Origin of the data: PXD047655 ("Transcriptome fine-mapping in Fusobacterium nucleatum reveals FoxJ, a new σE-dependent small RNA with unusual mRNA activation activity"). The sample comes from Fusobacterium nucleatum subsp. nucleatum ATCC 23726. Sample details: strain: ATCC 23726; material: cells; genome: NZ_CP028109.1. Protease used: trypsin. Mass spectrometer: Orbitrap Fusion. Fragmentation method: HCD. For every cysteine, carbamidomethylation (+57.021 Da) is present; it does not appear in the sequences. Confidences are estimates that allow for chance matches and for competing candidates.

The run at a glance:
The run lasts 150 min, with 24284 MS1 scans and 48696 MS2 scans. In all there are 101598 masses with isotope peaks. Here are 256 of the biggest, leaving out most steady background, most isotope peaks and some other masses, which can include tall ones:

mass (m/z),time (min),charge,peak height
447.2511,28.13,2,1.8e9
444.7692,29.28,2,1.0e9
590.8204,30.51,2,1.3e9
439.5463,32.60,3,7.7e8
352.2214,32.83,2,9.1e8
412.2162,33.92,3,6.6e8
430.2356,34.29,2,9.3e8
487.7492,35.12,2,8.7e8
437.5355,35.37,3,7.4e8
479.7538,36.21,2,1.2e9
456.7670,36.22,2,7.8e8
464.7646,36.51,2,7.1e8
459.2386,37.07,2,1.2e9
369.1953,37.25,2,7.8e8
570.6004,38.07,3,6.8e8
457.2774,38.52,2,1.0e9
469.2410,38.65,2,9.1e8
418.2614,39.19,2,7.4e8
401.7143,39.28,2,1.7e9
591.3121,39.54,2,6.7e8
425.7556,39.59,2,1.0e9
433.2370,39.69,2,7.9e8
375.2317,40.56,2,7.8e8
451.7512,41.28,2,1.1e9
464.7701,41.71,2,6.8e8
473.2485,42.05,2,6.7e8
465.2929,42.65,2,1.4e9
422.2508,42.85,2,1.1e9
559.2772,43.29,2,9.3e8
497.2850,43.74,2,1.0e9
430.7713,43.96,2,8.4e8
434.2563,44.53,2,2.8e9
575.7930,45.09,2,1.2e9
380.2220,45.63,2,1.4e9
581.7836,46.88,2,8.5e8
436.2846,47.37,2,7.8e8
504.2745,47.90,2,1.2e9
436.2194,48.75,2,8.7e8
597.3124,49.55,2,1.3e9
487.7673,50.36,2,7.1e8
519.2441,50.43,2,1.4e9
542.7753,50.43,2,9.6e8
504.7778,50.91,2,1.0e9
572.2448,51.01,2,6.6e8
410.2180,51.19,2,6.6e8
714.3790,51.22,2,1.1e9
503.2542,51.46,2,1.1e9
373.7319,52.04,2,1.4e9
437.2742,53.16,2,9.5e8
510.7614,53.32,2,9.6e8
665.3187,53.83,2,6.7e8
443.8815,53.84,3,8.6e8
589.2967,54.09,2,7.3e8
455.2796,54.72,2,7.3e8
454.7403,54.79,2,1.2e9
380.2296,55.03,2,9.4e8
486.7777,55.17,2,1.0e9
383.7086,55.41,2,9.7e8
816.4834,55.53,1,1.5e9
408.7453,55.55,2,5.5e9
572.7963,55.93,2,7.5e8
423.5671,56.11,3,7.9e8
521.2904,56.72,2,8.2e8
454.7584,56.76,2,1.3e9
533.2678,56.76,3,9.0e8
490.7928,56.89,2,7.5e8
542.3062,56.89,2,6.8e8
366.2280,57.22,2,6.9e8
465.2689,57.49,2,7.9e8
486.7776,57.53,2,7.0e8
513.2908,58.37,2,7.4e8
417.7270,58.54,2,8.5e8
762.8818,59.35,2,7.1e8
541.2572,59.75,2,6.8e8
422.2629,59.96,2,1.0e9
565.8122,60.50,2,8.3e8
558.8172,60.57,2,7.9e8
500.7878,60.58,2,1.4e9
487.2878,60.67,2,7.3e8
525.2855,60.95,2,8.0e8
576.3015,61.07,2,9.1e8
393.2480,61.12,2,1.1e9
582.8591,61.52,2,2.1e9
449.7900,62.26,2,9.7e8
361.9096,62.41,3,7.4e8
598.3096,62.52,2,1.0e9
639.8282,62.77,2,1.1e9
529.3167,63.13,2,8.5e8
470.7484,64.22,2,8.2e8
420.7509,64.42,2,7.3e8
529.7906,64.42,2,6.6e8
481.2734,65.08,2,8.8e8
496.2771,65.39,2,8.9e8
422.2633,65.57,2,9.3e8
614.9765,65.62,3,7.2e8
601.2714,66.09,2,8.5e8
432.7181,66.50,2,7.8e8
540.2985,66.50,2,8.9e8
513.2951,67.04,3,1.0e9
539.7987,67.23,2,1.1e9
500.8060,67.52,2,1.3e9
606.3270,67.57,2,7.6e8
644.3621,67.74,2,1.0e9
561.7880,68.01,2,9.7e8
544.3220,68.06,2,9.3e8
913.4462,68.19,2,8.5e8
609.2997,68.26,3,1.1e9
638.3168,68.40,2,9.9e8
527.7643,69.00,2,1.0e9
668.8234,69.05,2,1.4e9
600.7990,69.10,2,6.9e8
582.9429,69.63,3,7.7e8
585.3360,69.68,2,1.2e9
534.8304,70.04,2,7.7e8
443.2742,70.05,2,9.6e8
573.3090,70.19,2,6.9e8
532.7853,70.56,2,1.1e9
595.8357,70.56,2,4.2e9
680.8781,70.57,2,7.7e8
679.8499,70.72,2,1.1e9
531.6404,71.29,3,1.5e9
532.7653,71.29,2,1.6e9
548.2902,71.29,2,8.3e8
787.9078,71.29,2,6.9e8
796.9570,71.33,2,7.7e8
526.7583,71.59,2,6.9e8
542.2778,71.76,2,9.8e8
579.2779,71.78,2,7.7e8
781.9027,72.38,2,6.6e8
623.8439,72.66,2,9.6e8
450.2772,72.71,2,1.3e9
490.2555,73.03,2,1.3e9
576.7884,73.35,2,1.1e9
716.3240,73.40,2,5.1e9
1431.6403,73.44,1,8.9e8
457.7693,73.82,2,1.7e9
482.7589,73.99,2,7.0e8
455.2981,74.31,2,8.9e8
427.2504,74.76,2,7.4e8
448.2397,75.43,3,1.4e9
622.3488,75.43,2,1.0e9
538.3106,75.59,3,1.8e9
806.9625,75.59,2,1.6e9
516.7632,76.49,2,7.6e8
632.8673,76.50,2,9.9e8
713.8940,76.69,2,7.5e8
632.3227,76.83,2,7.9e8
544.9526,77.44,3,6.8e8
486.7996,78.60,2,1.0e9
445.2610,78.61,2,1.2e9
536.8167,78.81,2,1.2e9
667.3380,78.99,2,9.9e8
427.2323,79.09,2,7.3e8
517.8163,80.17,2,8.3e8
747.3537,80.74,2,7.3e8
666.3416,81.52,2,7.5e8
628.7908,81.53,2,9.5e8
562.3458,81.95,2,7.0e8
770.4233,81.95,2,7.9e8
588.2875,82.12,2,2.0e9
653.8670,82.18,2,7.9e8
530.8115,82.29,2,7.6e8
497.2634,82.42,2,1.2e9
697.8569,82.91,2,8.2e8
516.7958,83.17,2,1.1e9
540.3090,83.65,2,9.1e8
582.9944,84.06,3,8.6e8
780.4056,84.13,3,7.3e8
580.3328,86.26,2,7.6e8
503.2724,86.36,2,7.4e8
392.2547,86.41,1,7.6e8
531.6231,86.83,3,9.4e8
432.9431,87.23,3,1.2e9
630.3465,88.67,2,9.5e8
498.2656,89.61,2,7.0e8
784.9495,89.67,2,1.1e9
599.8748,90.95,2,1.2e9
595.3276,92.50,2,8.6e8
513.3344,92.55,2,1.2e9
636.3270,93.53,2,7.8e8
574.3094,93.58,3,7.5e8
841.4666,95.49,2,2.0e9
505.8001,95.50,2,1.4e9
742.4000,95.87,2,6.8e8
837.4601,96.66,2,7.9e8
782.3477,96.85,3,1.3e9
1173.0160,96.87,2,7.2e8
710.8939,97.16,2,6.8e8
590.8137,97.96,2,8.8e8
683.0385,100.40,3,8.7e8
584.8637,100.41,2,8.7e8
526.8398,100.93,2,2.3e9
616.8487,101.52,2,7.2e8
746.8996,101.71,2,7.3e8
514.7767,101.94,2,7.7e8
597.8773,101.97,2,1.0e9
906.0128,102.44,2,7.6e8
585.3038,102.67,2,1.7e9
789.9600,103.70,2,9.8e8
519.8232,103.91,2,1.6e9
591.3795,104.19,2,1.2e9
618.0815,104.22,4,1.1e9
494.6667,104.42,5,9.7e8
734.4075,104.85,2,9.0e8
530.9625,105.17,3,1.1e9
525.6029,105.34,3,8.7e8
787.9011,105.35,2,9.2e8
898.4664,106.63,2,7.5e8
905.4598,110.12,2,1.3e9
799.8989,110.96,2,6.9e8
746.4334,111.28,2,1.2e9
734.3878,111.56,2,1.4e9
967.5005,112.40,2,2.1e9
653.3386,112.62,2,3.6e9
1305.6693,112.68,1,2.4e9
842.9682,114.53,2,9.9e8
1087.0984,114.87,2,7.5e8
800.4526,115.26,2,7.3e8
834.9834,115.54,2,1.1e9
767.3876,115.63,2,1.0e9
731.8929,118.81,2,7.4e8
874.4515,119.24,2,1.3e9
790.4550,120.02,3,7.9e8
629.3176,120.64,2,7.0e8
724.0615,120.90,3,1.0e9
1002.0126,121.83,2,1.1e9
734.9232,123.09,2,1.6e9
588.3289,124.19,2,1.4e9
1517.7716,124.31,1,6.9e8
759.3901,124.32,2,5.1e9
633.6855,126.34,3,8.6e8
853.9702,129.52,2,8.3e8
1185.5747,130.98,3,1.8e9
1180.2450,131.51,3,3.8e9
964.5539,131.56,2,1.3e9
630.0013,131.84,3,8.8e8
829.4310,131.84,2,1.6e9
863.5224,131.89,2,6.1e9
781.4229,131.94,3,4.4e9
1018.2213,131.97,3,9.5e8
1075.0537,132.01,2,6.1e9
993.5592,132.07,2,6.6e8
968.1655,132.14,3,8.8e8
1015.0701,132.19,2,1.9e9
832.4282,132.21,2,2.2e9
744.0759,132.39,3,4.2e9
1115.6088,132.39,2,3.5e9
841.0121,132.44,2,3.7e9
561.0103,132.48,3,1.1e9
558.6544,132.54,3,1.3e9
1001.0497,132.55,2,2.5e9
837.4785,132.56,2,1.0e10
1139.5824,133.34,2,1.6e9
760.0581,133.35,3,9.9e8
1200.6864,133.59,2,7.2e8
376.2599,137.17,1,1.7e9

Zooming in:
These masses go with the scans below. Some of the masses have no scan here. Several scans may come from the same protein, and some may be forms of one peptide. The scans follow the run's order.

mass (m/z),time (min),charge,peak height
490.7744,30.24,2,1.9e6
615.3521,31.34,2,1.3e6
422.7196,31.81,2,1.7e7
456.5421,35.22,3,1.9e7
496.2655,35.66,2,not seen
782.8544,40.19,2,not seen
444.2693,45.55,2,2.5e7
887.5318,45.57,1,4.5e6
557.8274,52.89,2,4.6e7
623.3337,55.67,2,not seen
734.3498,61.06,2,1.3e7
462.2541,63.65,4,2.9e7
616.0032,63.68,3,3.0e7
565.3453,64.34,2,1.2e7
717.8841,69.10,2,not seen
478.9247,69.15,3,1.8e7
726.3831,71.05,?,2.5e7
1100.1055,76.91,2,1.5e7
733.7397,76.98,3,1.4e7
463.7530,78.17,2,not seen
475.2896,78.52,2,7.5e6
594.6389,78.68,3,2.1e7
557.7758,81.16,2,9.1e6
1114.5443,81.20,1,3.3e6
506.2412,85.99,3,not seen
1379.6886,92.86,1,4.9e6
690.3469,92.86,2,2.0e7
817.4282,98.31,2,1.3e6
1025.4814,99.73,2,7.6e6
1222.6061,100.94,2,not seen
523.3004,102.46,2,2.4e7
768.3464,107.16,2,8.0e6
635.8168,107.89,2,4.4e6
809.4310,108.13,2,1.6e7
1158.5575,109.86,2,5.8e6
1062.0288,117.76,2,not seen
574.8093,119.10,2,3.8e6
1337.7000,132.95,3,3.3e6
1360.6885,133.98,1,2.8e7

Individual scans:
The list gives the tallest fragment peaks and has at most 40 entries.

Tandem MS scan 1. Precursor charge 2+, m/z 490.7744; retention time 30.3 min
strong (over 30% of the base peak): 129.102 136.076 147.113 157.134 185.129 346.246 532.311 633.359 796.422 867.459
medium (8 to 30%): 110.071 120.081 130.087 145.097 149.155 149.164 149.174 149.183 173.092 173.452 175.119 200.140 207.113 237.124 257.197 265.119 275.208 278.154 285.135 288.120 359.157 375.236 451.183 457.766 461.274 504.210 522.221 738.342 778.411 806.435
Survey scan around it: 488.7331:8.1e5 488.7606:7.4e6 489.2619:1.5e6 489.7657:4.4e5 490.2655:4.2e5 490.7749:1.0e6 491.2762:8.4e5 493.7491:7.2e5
Best match: IAYTADAKK - high, 99%
Peak annotations:
129.102 y1-H2O
130.087 y1-NH3
136.076 Y immonium
145.097 int. TA-CO
147.113 y1
157.134 a2
173.092 int. TA
185.129 b2
200.140 int. AK
237.124 int. YT-CO
257.197 y2-H2O
265.119 int. YT
275.208 y2
288.120 int. TAD
346.246 y3
359.157 int. TADA
451.183 int. YTAD
461.274 y4
532.311 y5
633.359 y6
778.411 y7-H2O
796.422 y7
867.459 y8

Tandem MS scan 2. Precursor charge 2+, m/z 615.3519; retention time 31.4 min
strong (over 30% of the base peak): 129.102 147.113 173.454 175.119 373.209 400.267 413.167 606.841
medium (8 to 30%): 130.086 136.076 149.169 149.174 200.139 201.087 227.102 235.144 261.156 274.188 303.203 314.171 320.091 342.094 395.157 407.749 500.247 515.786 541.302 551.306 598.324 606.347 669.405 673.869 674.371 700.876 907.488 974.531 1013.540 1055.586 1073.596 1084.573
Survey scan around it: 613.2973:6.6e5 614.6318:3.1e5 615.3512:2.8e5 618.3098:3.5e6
Best match: KASEQEIIRR - fairly high, 90%
Peak annotations:
175.119 y1
200.139 b2
407.749 y6²⁺
515.786 y8²⁺
551.306 y9²⁺
606.347 precursor-H2O²⁺
606.841 precursor-NH3²⁺
669.405 y5-NH3
1013.540 y8-NH3
1055.586 b9
1084.573 y9-NH3

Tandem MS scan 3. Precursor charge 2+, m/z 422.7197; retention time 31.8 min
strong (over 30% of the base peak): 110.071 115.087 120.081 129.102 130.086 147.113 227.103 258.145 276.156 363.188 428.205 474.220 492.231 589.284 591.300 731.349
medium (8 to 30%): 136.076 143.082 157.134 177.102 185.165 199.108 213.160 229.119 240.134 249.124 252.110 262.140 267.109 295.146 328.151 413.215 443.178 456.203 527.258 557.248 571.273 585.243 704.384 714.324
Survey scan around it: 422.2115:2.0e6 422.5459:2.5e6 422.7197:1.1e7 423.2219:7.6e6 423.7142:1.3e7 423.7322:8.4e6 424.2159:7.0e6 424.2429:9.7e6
Best match: IGFNHEK - high, 99%
Peak annotations:
110.071 H immonium
120.081 F immonium
129.102 y1-H2O
130.086 y1-NH3
147.113 y1
258.145 y2-H2O
276.156 y2
413.215 y3
456.203 int. GFNH
527.258 y4
714.324 y6-NH3
731.349 y6

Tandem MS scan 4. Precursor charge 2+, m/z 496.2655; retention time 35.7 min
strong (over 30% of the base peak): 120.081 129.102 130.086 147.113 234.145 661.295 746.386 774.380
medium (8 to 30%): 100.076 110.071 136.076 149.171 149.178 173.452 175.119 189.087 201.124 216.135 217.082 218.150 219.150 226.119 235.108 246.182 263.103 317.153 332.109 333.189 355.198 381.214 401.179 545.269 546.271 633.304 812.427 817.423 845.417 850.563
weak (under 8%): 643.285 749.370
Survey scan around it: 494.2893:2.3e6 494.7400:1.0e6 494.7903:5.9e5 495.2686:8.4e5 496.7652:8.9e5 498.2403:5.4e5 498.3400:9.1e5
Best match: EDRPYLAK - fairly high, 95%
Peak annotations:
129.102 y1-H2O
130.086 y1-NH3
136.076 Y immonium
147.113 y1
201.124 y2-NH3
217.082 a2
218.150 y2
401.179 b3
633.304 a5
643.285 b5-H2O
661.295 b5
746.386 a6
774.380 b6
817.423 a7
845.417 b7

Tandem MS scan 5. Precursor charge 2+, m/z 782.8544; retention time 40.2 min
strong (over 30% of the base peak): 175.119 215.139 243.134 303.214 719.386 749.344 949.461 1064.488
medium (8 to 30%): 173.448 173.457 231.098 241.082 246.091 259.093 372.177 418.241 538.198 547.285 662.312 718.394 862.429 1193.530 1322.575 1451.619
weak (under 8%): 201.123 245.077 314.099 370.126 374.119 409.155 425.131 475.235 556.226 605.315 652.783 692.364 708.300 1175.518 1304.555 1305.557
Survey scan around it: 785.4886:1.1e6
Best match: IEEEDSLSDEDKR - high, 99%
Peak annotations:
175.119 y1
201.123 int. SL
215.139 a2
231.098 int. EE-CO
241.082 int. EE-H2O
243.134 b2
245.077 int. ED
259.093 int. EE
303.214 y2
372.177 b3
374.119 int. EED
418.241 y3
475.235 y8²⁺
547.285 y4
652.783 y11-H2O²⁺
662.312 y5
749.344 y6
862.429 y7
949.461 y8
1064.488 y9
1175.518 y10-H2O
1193.530 y10
1304.555 y11-H2O
1305.557 y11-NH3
1322.575 y11
1451.619 y12

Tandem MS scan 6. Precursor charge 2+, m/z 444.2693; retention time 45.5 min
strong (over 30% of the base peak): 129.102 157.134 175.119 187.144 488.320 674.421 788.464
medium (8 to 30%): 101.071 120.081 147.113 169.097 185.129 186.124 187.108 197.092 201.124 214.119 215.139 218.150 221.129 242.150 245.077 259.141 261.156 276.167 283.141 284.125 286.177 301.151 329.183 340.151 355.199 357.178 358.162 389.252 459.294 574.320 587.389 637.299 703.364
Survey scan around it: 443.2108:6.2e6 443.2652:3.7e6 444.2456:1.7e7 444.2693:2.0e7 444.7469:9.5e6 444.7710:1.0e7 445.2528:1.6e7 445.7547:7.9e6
Best match: VNSVVITR - high, 99%
Peak annotations:
175.119 y1
186.124 a2
197.092 b2-NH3
214.119 b2
259.141 y2-NH3
276.167 y2
283.141 b3-H2O
284.125 b3-NH3
286.177 int. SVV
301.151 b3
389.252 y3
488.320 y4
587.389 y5
674.421 y6
788.464 y7

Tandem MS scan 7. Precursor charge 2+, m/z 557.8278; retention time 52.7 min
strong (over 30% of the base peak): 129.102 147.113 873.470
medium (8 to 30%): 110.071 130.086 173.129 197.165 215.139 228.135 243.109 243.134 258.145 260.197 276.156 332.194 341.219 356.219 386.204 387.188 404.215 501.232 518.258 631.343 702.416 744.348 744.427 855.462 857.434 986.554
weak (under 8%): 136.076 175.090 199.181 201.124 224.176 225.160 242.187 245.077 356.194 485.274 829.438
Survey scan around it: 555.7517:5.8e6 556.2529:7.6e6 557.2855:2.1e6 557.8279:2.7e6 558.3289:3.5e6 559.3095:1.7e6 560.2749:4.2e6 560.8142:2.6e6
Best match: KLELLNQEK - high, 99%
Peak annotations:
129.102 y1-H2O
130.086 y1-NH3
147.113 y1
215.139 int. LE-CO
224.176 b2-H2O
225.160 b2-NH3
228.135 int. LN
242.187 b2
243.109 int. NQ
243.134 int. LE
258.145 y2-H2O
276.156 y2
341.219 int. LLN
356.194 int. LNQ
356.219 int. LEL
386.204 y3-H2O
387.188 y3-NH3
404.215 y3
501.232 y4-NH3
518.258 y4
631.343 y5
744.427 y6
855.462 y7-H2O
873.470 y7
986.554 y8

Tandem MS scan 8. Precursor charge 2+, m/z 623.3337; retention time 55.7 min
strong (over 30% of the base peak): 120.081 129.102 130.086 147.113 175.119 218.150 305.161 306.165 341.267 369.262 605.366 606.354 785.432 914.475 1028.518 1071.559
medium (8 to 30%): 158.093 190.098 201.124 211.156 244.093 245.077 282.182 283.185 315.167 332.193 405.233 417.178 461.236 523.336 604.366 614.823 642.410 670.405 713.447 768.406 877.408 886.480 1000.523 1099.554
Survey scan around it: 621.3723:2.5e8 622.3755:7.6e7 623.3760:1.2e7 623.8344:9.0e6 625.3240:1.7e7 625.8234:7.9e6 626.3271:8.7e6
Best match: RVLPGFDENAK - high, 99%
Peak annotations:
120.081 F immonium
129.102 y1-H2O
130.086 y1-NH3
147.113 y1
201.124 y2-NH3
218.150 y2
244.093 int. EN
245.077 int. DE
315.167 y3-NH3
332.193 y3
341.267 a3
369.262 b3
417.178 int. PGFD
461.236 y4
523.336 b5
614.823 precursor-NH3²⁺
642.410 a6
670.405 b6
768.406 b7-NH3
785.432 b7
877.408 y8
886.480 a8
914.475 b8
1000.523 a9
1028.518 b9
1071.559 a10
1099.554 b10

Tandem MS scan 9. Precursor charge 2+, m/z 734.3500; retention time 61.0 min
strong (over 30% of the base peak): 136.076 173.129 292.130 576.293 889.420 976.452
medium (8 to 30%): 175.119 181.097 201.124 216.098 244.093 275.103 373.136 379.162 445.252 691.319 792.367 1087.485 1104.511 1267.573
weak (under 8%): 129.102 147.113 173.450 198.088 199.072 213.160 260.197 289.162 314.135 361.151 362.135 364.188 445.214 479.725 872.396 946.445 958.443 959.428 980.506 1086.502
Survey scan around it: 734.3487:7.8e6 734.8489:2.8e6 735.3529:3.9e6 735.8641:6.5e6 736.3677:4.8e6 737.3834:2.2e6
Best match: SIYQSPTDMGVNR - high, 99%
Peak annotations:
136.076 Y immonium
173.129 a2
175.119 y1
198.088 int. QS-H2O
201.124 b2
216.098 int. QS
289.162 y2
292.130 int. YQ
314.135 int. PTD
361.151 int. YQS-H2O
364.188 b3
379.162 int. YQS
445.214 y8²⁺
445.252 y4
479.725 y9-H2O²⁺
576.293 y5
691.319 y6
792.367 y7
872.396 y8-NH3
889.420 y8
958.443 y9-H2O
959.428 y9-NH3
976.452 y9
1086.502 y10-H2O
1087.485 y10-NH3
1104.511 y10
1267.573 y11

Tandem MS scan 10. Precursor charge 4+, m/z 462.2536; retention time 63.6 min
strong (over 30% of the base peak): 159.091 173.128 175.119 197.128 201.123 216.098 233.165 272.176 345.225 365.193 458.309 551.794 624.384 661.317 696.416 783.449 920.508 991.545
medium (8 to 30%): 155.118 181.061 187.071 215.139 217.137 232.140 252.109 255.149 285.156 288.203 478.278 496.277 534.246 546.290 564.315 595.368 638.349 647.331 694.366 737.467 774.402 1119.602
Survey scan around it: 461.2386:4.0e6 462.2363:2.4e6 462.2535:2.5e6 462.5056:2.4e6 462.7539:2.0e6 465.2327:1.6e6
Best match: LSQLEGVQAHSTHILGR - high, 99%
Peak annotations:
173.128 a2
175.119 y1
187.071 int. EG
201.123 b2
216.098 int. SQ
232.140 y2
285.156 int. GVQ
345.225 y3
458.309 y4
496.277 y9²⁺
551.794 y10-NH3²⁺
595.368 y5
638.349 y12²⁺
696.416 y6
783.449 y7
920.508 y8
991.545 y9
1119.602 y10

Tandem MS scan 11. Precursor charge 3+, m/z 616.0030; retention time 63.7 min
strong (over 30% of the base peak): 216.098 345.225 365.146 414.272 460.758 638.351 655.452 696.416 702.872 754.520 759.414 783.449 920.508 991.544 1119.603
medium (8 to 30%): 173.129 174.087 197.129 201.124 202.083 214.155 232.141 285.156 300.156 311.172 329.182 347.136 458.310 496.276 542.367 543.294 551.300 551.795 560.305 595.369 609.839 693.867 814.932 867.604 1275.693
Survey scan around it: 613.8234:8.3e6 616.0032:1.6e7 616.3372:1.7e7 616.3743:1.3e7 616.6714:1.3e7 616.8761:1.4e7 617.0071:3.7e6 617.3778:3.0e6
Same neutral mass as scan 10, in a different charge state and at about the same time. Recurring here: that scan's y5, y6, y7, y8, y9, y9²⁺, y10 and y12²⁺.
Best match: LSQLEGVQAHSTHILGR - high, 99%
Peak annotations:
173.129 a2
201.124 b2
216.098 int. SQ
232.141 y2
285.156 int. GVQ
300.156 int. LEG
311.172 b3-H2O
329.182 b3
345.225 y3
458.310 y4
460.758 y8²⁺
496.276 y9²⁺
551.300 y10-H2O²⁺
551.795 y10-NH3²⁺
560.305 y10²⁺
595.369 y5
609.839 y11²⁺
638.351 y12²⁺
693.867 y13-H2O²⁺
696.416 y6
702.872 y13²⁺
759.414 y14²⁺
783.449 y7
814.932 y15-NH3²⁺
920.508 y8
991.544 y9
1119.603 y10
1275.693 y12
Likely interfering peptide: NSYLVIKPAVK (2+, m/z 616.38): b2 202.083, b3 365.146, y4 414.272, y5 542.367, y6 655.452, y7 754.520, y8 867.604

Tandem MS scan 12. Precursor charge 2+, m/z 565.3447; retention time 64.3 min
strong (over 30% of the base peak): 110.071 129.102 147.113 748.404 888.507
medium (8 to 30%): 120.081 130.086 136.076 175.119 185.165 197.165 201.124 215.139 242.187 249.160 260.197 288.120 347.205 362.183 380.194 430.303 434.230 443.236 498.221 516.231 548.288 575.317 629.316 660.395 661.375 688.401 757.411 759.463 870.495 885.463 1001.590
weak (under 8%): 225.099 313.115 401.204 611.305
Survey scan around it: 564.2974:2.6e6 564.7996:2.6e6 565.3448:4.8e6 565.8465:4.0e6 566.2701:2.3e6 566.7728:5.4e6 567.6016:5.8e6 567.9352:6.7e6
Best match: KIEVTEGILK - high, 99%
Peak annotations:
129.102 y1-H2O
130.086 y1-NH3
147.113 y1
242.187 b2
260.197 y2
288.120 int. TEG
401.204 int. TEGI
430.303 y4
660.395 y6
757.411 b7
759.463 y7
870.495 b8
888.507 y8
1001.590 y9
Likely interfering peptide: EIHSLLMER (2+, m/z 564.30): y1 175.119, b3 380.194, y4 548.288, y5 661.375, y6 748.404, y7 885.463

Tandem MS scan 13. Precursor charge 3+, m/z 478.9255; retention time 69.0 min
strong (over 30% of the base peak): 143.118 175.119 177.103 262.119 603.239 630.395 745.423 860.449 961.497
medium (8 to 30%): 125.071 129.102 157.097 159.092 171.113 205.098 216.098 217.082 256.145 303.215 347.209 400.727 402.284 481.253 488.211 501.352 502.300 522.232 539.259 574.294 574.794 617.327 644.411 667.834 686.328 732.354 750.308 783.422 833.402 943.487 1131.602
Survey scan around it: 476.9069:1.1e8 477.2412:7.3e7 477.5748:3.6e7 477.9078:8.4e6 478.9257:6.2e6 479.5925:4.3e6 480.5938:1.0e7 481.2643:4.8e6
Best match: VGFGITDDEVVRK - high, 99%
Peak annotations:
129.102 a2
143.118 int. GI-CO
157.097 b2
171.113 int. GI
177.103 int. GF-CO
205.098 int. GF
217.082 int. TD
262.119 int. GFG
303.215 y2
402.284 y3
481.253 y8²⁺
501.352 y4
630.395 y5
745.423 y6
860.449 y7
943.487 y8-H2O
961.497 y8
1131.602 y10

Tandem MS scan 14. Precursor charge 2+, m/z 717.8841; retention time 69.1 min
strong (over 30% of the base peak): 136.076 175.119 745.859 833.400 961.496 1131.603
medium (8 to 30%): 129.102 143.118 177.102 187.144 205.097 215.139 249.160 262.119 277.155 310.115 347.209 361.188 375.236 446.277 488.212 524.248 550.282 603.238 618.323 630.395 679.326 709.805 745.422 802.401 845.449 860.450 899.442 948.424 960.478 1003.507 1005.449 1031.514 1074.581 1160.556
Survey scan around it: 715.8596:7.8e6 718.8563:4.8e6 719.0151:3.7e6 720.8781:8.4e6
The same neutral mass as scan 13, at another charge and at about the same time. Shared peaks include scan 13's y5, y6, y7, y8 and y10.
Best match: VGFGITDDEVVRK - high, 99%
Peak annotations:
129.102 a2
262.119 int. GFG
361.188 b4
630.395 y5
745.422 y6
860.450 y7
961.496 y8
1074.581 y9
1131.603 y10

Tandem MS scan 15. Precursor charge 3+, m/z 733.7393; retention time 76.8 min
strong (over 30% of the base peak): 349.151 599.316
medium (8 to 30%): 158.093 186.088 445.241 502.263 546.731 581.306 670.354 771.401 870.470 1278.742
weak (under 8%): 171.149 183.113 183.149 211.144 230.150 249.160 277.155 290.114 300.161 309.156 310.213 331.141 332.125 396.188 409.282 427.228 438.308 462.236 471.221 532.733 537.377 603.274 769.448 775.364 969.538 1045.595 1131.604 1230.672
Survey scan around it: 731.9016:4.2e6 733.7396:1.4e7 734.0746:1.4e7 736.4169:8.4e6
Best match: NAYIETTKPIVVVTAPGPGSGK - high, 99%
Peak annotations:
158.093 a2
183.149 int. PI-CO
186.088 b2
211.144 int. PI
230.150 int. TK
249.160 int. YI-CO
277.155 int. YI
300.161 y7²⁺
309.156 int. PGPG
310.213 int. PIV
331.141 b3-H2O
332.125 b3-NH3
349.151 b3
396.188 int. PGPGS
409.282 int. PIVV
427.228 y5-H2O
438.308 int. KPIV
445.241 y5
462.236 b4
502.263 y6
581.306 y7-H2O
599.316 y7
670.354 y8
771.401 y9
775.364 b7-H2O
870.470 y10
969.538 y11
1131.604 b10
1230.672 b11
1278.742 y14

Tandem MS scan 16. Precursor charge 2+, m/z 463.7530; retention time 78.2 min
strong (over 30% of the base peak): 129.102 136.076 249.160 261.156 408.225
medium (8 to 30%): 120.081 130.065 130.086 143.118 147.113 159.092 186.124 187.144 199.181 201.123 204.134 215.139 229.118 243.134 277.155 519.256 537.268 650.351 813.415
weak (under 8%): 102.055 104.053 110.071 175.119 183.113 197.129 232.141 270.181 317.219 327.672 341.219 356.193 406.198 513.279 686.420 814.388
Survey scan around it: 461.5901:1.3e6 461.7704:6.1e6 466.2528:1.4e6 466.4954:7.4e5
Best match: LYIEFGGK - high, 99%
Peak annotations:
102.055 E immonium
120.081 F immonium
129.102 y1-H2O
130.086 y1-NH3
136.076 Y immonium
147.113 y1
186.124 y2-H2O
204.134 y2
215.139 int. IE-CO
243.134 int. IE
249.160 a2
261.156 y3
277.155 b2
406.198 int. YIE
408.225 y4
519.256 y5-H2O
537.268 y5
650.351 y6
813.415 y7

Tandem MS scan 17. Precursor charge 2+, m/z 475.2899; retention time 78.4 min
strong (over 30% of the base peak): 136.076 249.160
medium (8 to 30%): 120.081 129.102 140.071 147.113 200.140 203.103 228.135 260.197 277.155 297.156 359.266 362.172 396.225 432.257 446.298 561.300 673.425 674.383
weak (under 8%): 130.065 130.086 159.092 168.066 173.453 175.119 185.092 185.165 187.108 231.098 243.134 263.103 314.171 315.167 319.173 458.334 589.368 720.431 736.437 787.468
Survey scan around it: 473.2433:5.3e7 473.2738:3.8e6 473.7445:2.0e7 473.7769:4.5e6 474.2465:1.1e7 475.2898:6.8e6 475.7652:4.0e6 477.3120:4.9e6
Best match: YINISVIK - high, 99%
Peak annotations:
129.102 y1-H2O
130.086 y1-NH3
136.076 Y immonium
147.113 y1
187.108 int. SV
200.140 int. IN-CO
228.135 int. IN
249.160 a2
260.197 y2
277.155 b2
297.156 int. NIS-H2O
315.167 int. NIS
359.266 y3
446.298 y4
673.425 y6

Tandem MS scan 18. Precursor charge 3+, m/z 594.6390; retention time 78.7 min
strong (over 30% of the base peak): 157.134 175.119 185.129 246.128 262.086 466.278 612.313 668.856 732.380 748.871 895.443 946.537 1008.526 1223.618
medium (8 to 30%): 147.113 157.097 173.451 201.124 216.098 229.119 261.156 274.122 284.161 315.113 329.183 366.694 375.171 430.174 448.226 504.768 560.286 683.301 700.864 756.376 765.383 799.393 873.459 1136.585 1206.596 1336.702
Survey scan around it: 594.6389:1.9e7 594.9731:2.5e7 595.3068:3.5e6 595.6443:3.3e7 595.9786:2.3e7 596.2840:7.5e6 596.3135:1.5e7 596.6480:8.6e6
Best match: LATCLSQLYHEYKR - high, 99%
Peak annotations:
157.134 a2
175.119 y1
185.129 b2
201.124 int. LS
216.098 int. SQ
246.128 int. CL-CO
262.086 int. TC
274.122 int. CL
329.183 int. LSQ
366.694 y5²⁺
375.171 int. TCL
430.174 int. YHE
448.226 y6²⁺
466.278 y3
504.768 y7²⁺
560.286 y8-NH3²⁺
612.313 y9²⁺
668.856 y10²⁺
732.380 y5
748.871 y11²⁺
756.376 b7-H2O
799.393 y12²⁺
895.443 y6
1008.526 y7
1136.585 y8
1206.596 y9-NH3
1223.618 y9
1336.702 y10

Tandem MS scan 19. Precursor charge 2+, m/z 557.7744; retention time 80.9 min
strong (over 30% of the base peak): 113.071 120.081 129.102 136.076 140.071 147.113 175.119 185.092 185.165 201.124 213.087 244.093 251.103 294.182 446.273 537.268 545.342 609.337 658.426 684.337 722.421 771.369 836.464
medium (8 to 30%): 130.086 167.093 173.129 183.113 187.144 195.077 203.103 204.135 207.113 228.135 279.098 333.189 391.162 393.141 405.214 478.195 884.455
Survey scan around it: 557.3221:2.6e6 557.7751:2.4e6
Best match: ETLSFNEFK - high, 99%
Peak annotations:
120.081 F immonium
129.102 y1-H2O
130.086 y1-NH3
147.113 y1
203.103 a2
213.087 b2-H2O
294.182 y2
391.162 int. FNE
405.214 y3-H2O
478.195 int. SFNE
537.268 y4
684.337 y5
771.369 y6
884.455 y7

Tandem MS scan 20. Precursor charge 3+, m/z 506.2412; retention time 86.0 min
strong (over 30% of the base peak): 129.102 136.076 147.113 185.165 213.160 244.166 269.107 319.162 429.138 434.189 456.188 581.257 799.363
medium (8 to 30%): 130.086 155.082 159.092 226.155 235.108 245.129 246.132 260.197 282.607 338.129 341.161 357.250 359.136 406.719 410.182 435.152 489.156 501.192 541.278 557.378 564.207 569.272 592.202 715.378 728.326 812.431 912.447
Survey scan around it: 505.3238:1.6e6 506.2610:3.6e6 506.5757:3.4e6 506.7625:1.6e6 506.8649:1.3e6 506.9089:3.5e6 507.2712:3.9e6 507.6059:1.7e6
Best match: MHCYIPGWDIPK - high, 99%
Peak annotations:
129.102 y1-H2O
130.086 y1-NH3
136.076 Y immonium
147.113 y1
159.092 W immonium
226.155 y2-H2O
244.166 y2
269.107 b2
341.161 int. PGW
357.250 y3
359.136 int. GWD
406.719 y7²⁺
429.138 b3
456.188 int. PGWD
564.207 a4
569.272 int. PGWDI
592.202 b4
715.378 y6
812.431 y7

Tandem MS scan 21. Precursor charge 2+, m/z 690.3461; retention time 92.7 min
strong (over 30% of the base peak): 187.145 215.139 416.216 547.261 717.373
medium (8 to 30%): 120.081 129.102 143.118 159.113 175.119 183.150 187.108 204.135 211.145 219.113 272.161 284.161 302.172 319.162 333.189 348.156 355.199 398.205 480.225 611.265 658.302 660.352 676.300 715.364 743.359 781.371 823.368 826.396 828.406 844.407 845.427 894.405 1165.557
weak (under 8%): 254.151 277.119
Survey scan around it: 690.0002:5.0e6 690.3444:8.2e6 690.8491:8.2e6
Best match: TLSAIAFEMPDGK - high, 99%
Peak annotations:
120.081 F immonium
129.102 y1-H2O
187.108 y2-NH3
187.145 a2
204.135 y2
215.139 b2
219.113 int. AF
254.151 int. LSA-H2O
272.161 int. LSA
277.119 int. FE
284.161 b3-H2O
302.172 b3
319.162 y3
348.156 int. AFE
355.199 b4-H2O
398.205 y4-H2O
416.216 y4
547.261 y5
676.300 y6
823.368 y7
894.405 y8
1165.557 y11

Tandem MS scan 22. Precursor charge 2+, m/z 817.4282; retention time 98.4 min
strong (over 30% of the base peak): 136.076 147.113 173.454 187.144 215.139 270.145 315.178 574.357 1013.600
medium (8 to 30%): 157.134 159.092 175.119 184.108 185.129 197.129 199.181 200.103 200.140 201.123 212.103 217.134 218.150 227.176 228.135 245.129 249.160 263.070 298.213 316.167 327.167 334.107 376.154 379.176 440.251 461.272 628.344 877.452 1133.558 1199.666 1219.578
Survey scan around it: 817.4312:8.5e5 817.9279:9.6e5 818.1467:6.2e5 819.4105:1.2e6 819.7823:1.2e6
Best match: SSLM(ox)DAPSAAILNSLK - fairly high, 90%
Peak annotations:
147.113 y1
270.145 b3-H2O
298.213 int. AIL
327.167 int. APSA
334.107 int. M(ox)DA
376.154 int. LM(ox)D
440.251 int. PSAAI
461.272 y4
574.357 y5
1013.600 y10
1199.666 y12

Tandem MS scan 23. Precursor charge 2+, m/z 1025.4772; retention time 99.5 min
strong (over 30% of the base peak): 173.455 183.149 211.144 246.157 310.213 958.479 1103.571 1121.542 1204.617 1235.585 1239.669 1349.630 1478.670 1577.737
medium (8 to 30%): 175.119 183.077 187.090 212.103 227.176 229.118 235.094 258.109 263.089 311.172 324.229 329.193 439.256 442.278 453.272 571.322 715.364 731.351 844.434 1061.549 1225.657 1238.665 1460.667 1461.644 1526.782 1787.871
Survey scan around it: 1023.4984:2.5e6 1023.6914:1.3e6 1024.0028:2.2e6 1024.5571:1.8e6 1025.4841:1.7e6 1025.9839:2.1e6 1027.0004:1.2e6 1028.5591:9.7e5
Best match: MMPLVENNYNLCELGPR - fairly high, 90%
Peak annotations:
175.119 y1
183.149 int. PL-CO
211.144 int. PL
229.118 int. VE
235.094 a2
263.089 b2
310.213 int. PLV
329.193 y3
439.256 int. PLVE
442.278 y4
571.322 y5
731.351 y6
844.434 y7
958.479 y8
1121.542 y9
1235.585 y10
1349.630 y11
1460.667 y12-H2O
1461.644 b12-H2O
1478.670 y12
1577.737 y13
1787.871 y15

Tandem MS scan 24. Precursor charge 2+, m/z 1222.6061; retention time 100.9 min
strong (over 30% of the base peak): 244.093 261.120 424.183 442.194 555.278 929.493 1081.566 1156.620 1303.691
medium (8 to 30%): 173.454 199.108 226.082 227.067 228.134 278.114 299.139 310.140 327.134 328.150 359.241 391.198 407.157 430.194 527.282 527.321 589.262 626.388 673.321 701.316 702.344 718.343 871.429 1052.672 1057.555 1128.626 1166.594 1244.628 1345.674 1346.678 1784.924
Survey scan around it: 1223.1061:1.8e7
Best match: KLGIDVTSDQVFPTENLYYNQ - fairly high, 90%
Peak annotations:
244.093 y2-NH3
261.120 y2
310.140 int. PTE-H2O
328.150 int. PTE
391.198 int. NLY
407.157 y3-NH3
424.183 y3
430.194 int. SDQV
442.194 int. PTEN
527.321 b5
555.278 int. PTENL
626.388 b6
718.343 int. PTENLY
929.493 b9
1057.555 b10
1128.626 a11
1156.620 b11
1303.691 b12

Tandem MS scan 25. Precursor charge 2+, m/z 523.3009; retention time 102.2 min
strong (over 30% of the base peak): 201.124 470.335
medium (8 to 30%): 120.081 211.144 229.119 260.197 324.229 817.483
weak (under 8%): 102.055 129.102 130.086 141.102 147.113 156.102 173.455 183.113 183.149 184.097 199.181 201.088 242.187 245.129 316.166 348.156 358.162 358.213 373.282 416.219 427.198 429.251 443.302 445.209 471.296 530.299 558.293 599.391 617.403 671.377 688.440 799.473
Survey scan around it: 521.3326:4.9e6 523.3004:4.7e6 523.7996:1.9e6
Best match: DIEAFPLLK - high, 99%
Peak annotations:
102.055 E immonium
120.081 F immonium
129.102 y1-H2O
130.086 y1-NH3
147.113 y1
183.149 int. PL-CO
201.088 int. EA
201.124 a2
211.144 int. PL
229.119 b2
242.187 y2-H2O
245.129 int. FP
260.197 y2
316.166 int. AFP
324.229 int. PLL
348.156 int. EAF
358.162 b3
358.213 int. FPL
373.282 y3
429.251 int. AFPL
445.209 int. EAFP
470.335 y4
471.296 int. FPLL
617.403 y5
688.440 y6
799.473 y7-H2O
817.483 y7

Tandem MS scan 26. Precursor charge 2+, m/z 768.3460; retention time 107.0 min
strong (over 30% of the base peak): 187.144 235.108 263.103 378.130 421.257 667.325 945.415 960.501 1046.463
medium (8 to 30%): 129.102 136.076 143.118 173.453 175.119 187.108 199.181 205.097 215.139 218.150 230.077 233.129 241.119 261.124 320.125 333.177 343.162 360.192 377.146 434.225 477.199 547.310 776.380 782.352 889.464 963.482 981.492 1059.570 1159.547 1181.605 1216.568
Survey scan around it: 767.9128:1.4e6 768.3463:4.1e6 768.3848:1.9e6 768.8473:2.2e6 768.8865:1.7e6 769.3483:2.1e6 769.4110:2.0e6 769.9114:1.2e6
Best match: GDFGITYDMDVFR - high, 99%
Peak annotations:
136.076 Y immonium
175.119 y1
320.125 b3
377.146 b4
421.257 y3
667.325 y5
782.352 y6
945.415 y7
1046.463 y8
1159.547 y9
1216.568 y10
Likely interfering peptide: DFDVVAINDLTDAK (2+, m/z 768.39): y2 218.150, b2 263.103, y3 333.177, b3 378.130, y4 434.225, b4 477.199, y5 547.310, y7 776.380, y8 889.464, y9 960.501, y10 1059.570

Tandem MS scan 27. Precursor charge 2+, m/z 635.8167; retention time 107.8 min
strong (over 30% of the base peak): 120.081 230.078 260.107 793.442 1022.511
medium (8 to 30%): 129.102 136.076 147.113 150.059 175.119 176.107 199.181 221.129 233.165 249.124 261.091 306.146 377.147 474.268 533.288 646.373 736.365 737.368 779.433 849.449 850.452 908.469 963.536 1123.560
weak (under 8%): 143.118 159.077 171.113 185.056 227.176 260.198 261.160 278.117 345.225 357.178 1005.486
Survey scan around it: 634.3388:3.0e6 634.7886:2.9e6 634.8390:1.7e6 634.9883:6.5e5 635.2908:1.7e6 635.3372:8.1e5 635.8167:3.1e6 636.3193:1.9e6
Best match: FTNDFLNMIR - high, 99%
Peak annotations:
120.081 F immonium
175.119 y1
221.129 a2
230.078 int. ND
233.165 int. FL-CO
249.124 b2
261.160 int. FL
377.147 int. NDF
533.288 y4
646.373 y5
793.442 y6
908.469 y7
1005.486 y8-NH3
1022.511 y8
1123.560 y9
Likely interfering peptide: SAFLIFDEGIR (2+, m/z 634.34): b2 159.077, b3 306.146, y3 345.225, y4 474.268, y6 736.365, y7 849.449

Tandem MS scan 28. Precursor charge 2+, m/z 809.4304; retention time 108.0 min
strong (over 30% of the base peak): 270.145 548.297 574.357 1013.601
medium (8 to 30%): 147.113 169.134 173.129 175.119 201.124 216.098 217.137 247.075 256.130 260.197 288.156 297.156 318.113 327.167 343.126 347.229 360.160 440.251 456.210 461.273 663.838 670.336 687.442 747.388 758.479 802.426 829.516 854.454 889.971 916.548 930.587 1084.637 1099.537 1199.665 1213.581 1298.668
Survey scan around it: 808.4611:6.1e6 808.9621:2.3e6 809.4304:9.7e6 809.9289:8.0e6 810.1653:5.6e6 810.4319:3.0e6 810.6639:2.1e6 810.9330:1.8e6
Against scan 22, the neutral mass is about 16.00 Da lighter. Shared peaks include scan 22's y1, y4, y5, y10 and y12.
Best match: SSLMDAPSAAILNSLK - high, 99%
Peak annotations:
147.113 y1
173.129 int. SL-CO
201.124 int. SL
247.075 int. MD
256.130 int. APS
260.197 y2
270.145 b3-H2O
288.156 b3
318.113 int. MDA
327.167 int. APSA
347.229 y3
360.160 int. LMD
440.251 int. PSAAI
461.273 y4
574.357 y5
687.442 y6
758.479 y7
829.516 y8
916.548 y9
1013.601 y10
1084.637 y11
1199.665 y12

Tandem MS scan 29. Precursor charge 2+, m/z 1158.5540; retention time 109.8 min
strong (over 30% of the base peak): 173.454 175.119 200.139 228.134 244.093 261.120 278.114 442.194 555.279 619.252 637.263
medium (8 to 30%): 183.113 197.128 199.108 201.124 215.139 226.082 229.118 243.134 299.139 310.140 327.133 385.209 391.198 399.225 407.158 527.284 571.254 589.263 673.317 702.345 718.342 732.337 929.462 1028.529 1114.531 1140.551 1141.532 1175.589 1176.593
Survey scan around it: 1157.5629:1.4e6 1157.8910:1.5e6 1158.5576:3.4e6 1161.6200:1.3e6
Compared with scan 24, this peptide measures about 128.10 Da lighter. Shared peaks include scan 24's y2. Moved by the same mass: that scan's b5 to 399.225 (b4 here), b10 to 929.462 (b9 here), b11 to 1028.529 (b10 here), b12 to 1175.589 (b11 here).
Best match: LGIDVTSDQVFPTENLYYNQ - fairly high, 90%
Peak annotations:
244.093 y2-NH3
261.120 y2
399.225 b4
407.158 y3-NH3
929.462 b9
1028.529 b10
1175.589 b11
1176.593 b11 M+1

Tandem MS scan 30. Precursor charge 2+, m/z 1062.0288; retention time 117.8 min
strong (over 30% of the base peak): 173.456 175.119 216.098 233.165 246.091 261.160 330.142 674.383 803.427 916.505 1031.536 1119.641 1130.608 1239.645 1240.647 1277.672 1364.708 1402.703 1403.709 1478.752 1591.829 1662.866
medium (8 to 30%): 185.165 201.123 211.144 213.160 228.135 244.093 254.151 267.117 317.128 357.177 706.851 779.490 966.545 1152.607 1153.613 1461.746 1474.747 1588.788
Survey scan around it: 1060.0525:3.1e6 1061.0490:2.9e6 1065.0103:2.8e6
Best match: SQNMALNSFVDIEGLELSR - high, 99%
Peak annotations:
175.119 y1
201.123 int. LS
216.098 b2
228.135 int. LN
246.091 int. NM
317.128 int. NMA
330.142 b3
674.383 y6
803.427 y7
916.505 y8
1031.536 y9
1130.608 y10
1277.672 y11
1364.708 y12
1478.752 y13
1591.829 y14
1662.866 y15

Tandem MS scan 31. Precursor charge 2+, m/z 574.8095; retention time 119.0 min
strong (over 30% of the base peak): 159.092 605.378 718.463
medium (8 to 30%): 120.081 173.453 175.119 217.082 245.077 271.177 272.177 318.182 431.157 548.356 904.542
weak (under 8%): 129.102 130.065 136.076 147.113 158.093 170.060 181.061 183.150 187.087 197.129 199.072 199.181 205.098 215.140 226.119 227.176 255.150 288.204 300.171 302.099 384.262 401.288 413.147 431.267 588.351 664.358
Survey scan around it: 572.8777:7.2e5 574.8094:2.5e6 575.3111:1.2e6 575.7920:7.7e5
Best match: DEWIGFILR - high, 99%
Peak annotations:
120.081 F immonium
158.093 y1-NH3
159.092 W immonium
175.119 y1
199.181 int. IL-CO
205.098 int. GF
217.082 a2
227.176 int. IL
245.077 b2
271.177 y2-NH3
272.177 int. WI-CO
288.204 y2
300.171 int. WI
318.182 int. IGF
384.262 y3-NH3
401.288 y3
413.147 b3-H2O
431.157 b3
431.267 int. IGFI
548.356 y4
588.351 y5-NH3
605.378 y5
718.463 y6
904.542 y7

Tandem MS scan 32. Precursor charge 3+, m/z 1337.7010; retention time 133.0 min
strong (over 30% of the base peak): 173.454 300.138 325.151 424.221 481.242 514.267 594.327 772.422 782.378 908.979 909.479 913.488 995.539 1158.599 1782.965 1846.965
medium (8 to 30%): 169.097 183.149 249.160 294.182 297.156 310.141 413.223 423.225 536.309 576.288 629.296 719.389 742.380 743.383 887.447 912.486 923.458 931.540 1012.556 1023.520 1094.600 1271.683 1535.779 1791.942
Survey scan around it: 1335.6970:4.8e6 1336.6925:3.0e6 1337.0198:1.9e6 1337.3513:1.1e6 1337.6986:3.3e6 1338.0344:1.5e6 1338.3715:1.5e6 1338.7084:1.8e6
Best match: ALIPILNAVDMSTLPPDILMDIQPIFYQDPIDATQK at M+1 - low, 40%; ALIPILN(deam)AVDMSTLPPDILMDIQPIFYQDPIDATQK - very low, 15%
Peak annotations (first sequence):
772.422 y7
887.447 y8
1535.779 y13

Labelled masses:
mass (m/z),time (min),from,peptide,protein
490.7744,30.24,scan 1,IAYTADAKK,cobQ
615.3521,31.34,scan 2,KASEQEIIRR,FN1121
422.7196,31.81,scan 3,IGFNHEK,FN1121
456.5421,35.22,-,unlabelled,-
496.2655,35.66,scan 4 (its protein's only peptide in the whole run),EDRPYLAK,eutH (rests on one peptide)
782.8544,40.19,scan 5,IEEEDSLSDEDKR,cobQ
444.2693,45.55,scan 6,VNSVVITR,FN1121
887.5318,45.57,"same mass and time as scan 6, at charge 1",VNSVVITR,FN1121
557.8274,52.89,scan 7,KLELLNQEK,FN1121
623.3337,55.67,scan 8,RVLPGFDENAK,FN1121
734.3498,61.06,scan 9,SIYQSPTDMGVNR,FN1121
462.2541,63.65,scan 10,LSQLEGVQAHSTHILGR,FN1121
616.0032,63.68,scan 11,LSQLEGVQAHSTHILGR,FN1121
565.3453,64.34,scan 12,KIEVTEGILK,cobQ
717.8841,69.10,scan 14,VGFGITDDEVVRK,FN1121
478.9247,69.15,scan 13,VGFGITDDEVVRK,FN1121
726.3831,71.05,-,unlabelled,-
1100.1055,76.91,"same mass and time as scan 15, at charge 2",NAYIETTKPIVVVTAPGPGSGK,FN1121
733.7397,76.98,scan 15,NAYIETTKPIVVVTAPGPGSGK,FN1121
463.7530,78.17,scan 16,LYIEFGGK,FN1121
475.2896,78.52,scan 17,YINISVIK,cobQ
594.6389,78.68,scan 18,LATCLSQLYHEYKR,FN1121
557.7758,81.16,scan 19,ETLSFNEFK,cobQ
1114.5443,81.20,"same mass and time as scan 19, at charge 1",ETLSFNEFK,cobQ
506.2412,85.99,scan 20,MHCYIPGWDIPK,Uncharacterized protein (D5RDP1)
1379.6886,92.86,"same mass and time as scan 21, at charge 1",TLSAIAFEMPDGK,FN1121
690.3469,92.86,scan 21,TLSAIAFEMPDGK,FN1121
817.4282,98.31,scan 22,SSLM(ox)DAPSAAILNSLK,FN1121
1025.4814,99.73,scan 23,MMPLVENNYNLCELGPR,Uncharacterized protein (D5RDP1)
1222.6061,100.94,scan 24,KLGIDVTSDQVFPTENLYYNQ,FN1121
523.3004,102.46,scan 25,DIEAFPLLK,FN1121
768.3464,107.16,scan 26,GDFGITYDMDVFR,FN1121
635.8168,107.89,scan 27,FTNDFLNMIR,cobQ
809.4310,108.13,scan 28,SSLMDAPSAAILNSLK,FN1121
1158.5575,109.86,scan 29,LGIDVTSDQVFPTENLYYNQ,FN1121
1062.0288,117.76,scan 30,SQNMALNSFVDIEGLELSR,cobQ
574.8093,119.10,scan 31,DEWIGFILR,Uncharacterized protein (D5RDP1)
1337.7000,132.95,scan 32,ALIPILNAVDMSTLPPDILMDIQPIFYQDPIDATQK at M+1 (only a guess),"Uncharacterized protein (D5RDP1), if the peptide is right"
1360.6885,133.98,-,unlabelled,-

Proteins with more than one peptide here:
- Scans 1, 5, 12, 17, 19, 27 and 30: 7 peptides of Cobyric acid synthase (cobQ, D5RAB2). These scans cover residues 41-59, 97-105, 239-251, 259-266, 387-396, 439-448 and 458-466 of its 491 residues.
- Scans 2, 3, 6, 7, 8, 9, 10, 11, 13, 14, 15, 16, 18, 21, 22, 24, 25, 26, 28 and 29: 17 peptides of UPF0371 protein FN1121 (FN1121, Q8REI1). These scans cover residues 3-9, 28-35, 44-54, 83-95, 107-114, 160-195, 253-261, 272-306, 350-358, 367-379, 386-401, 462-478 and 486-506 of its 506 residues.
- Scans 20, 23 and 31: 3 peptides of Uncharacterized protein (HMPREF0397_1326, D5RDP1). These scans cover residues 180-188, 209-225 and 349-360 of its 671 residues. Scan 32 may belong here too.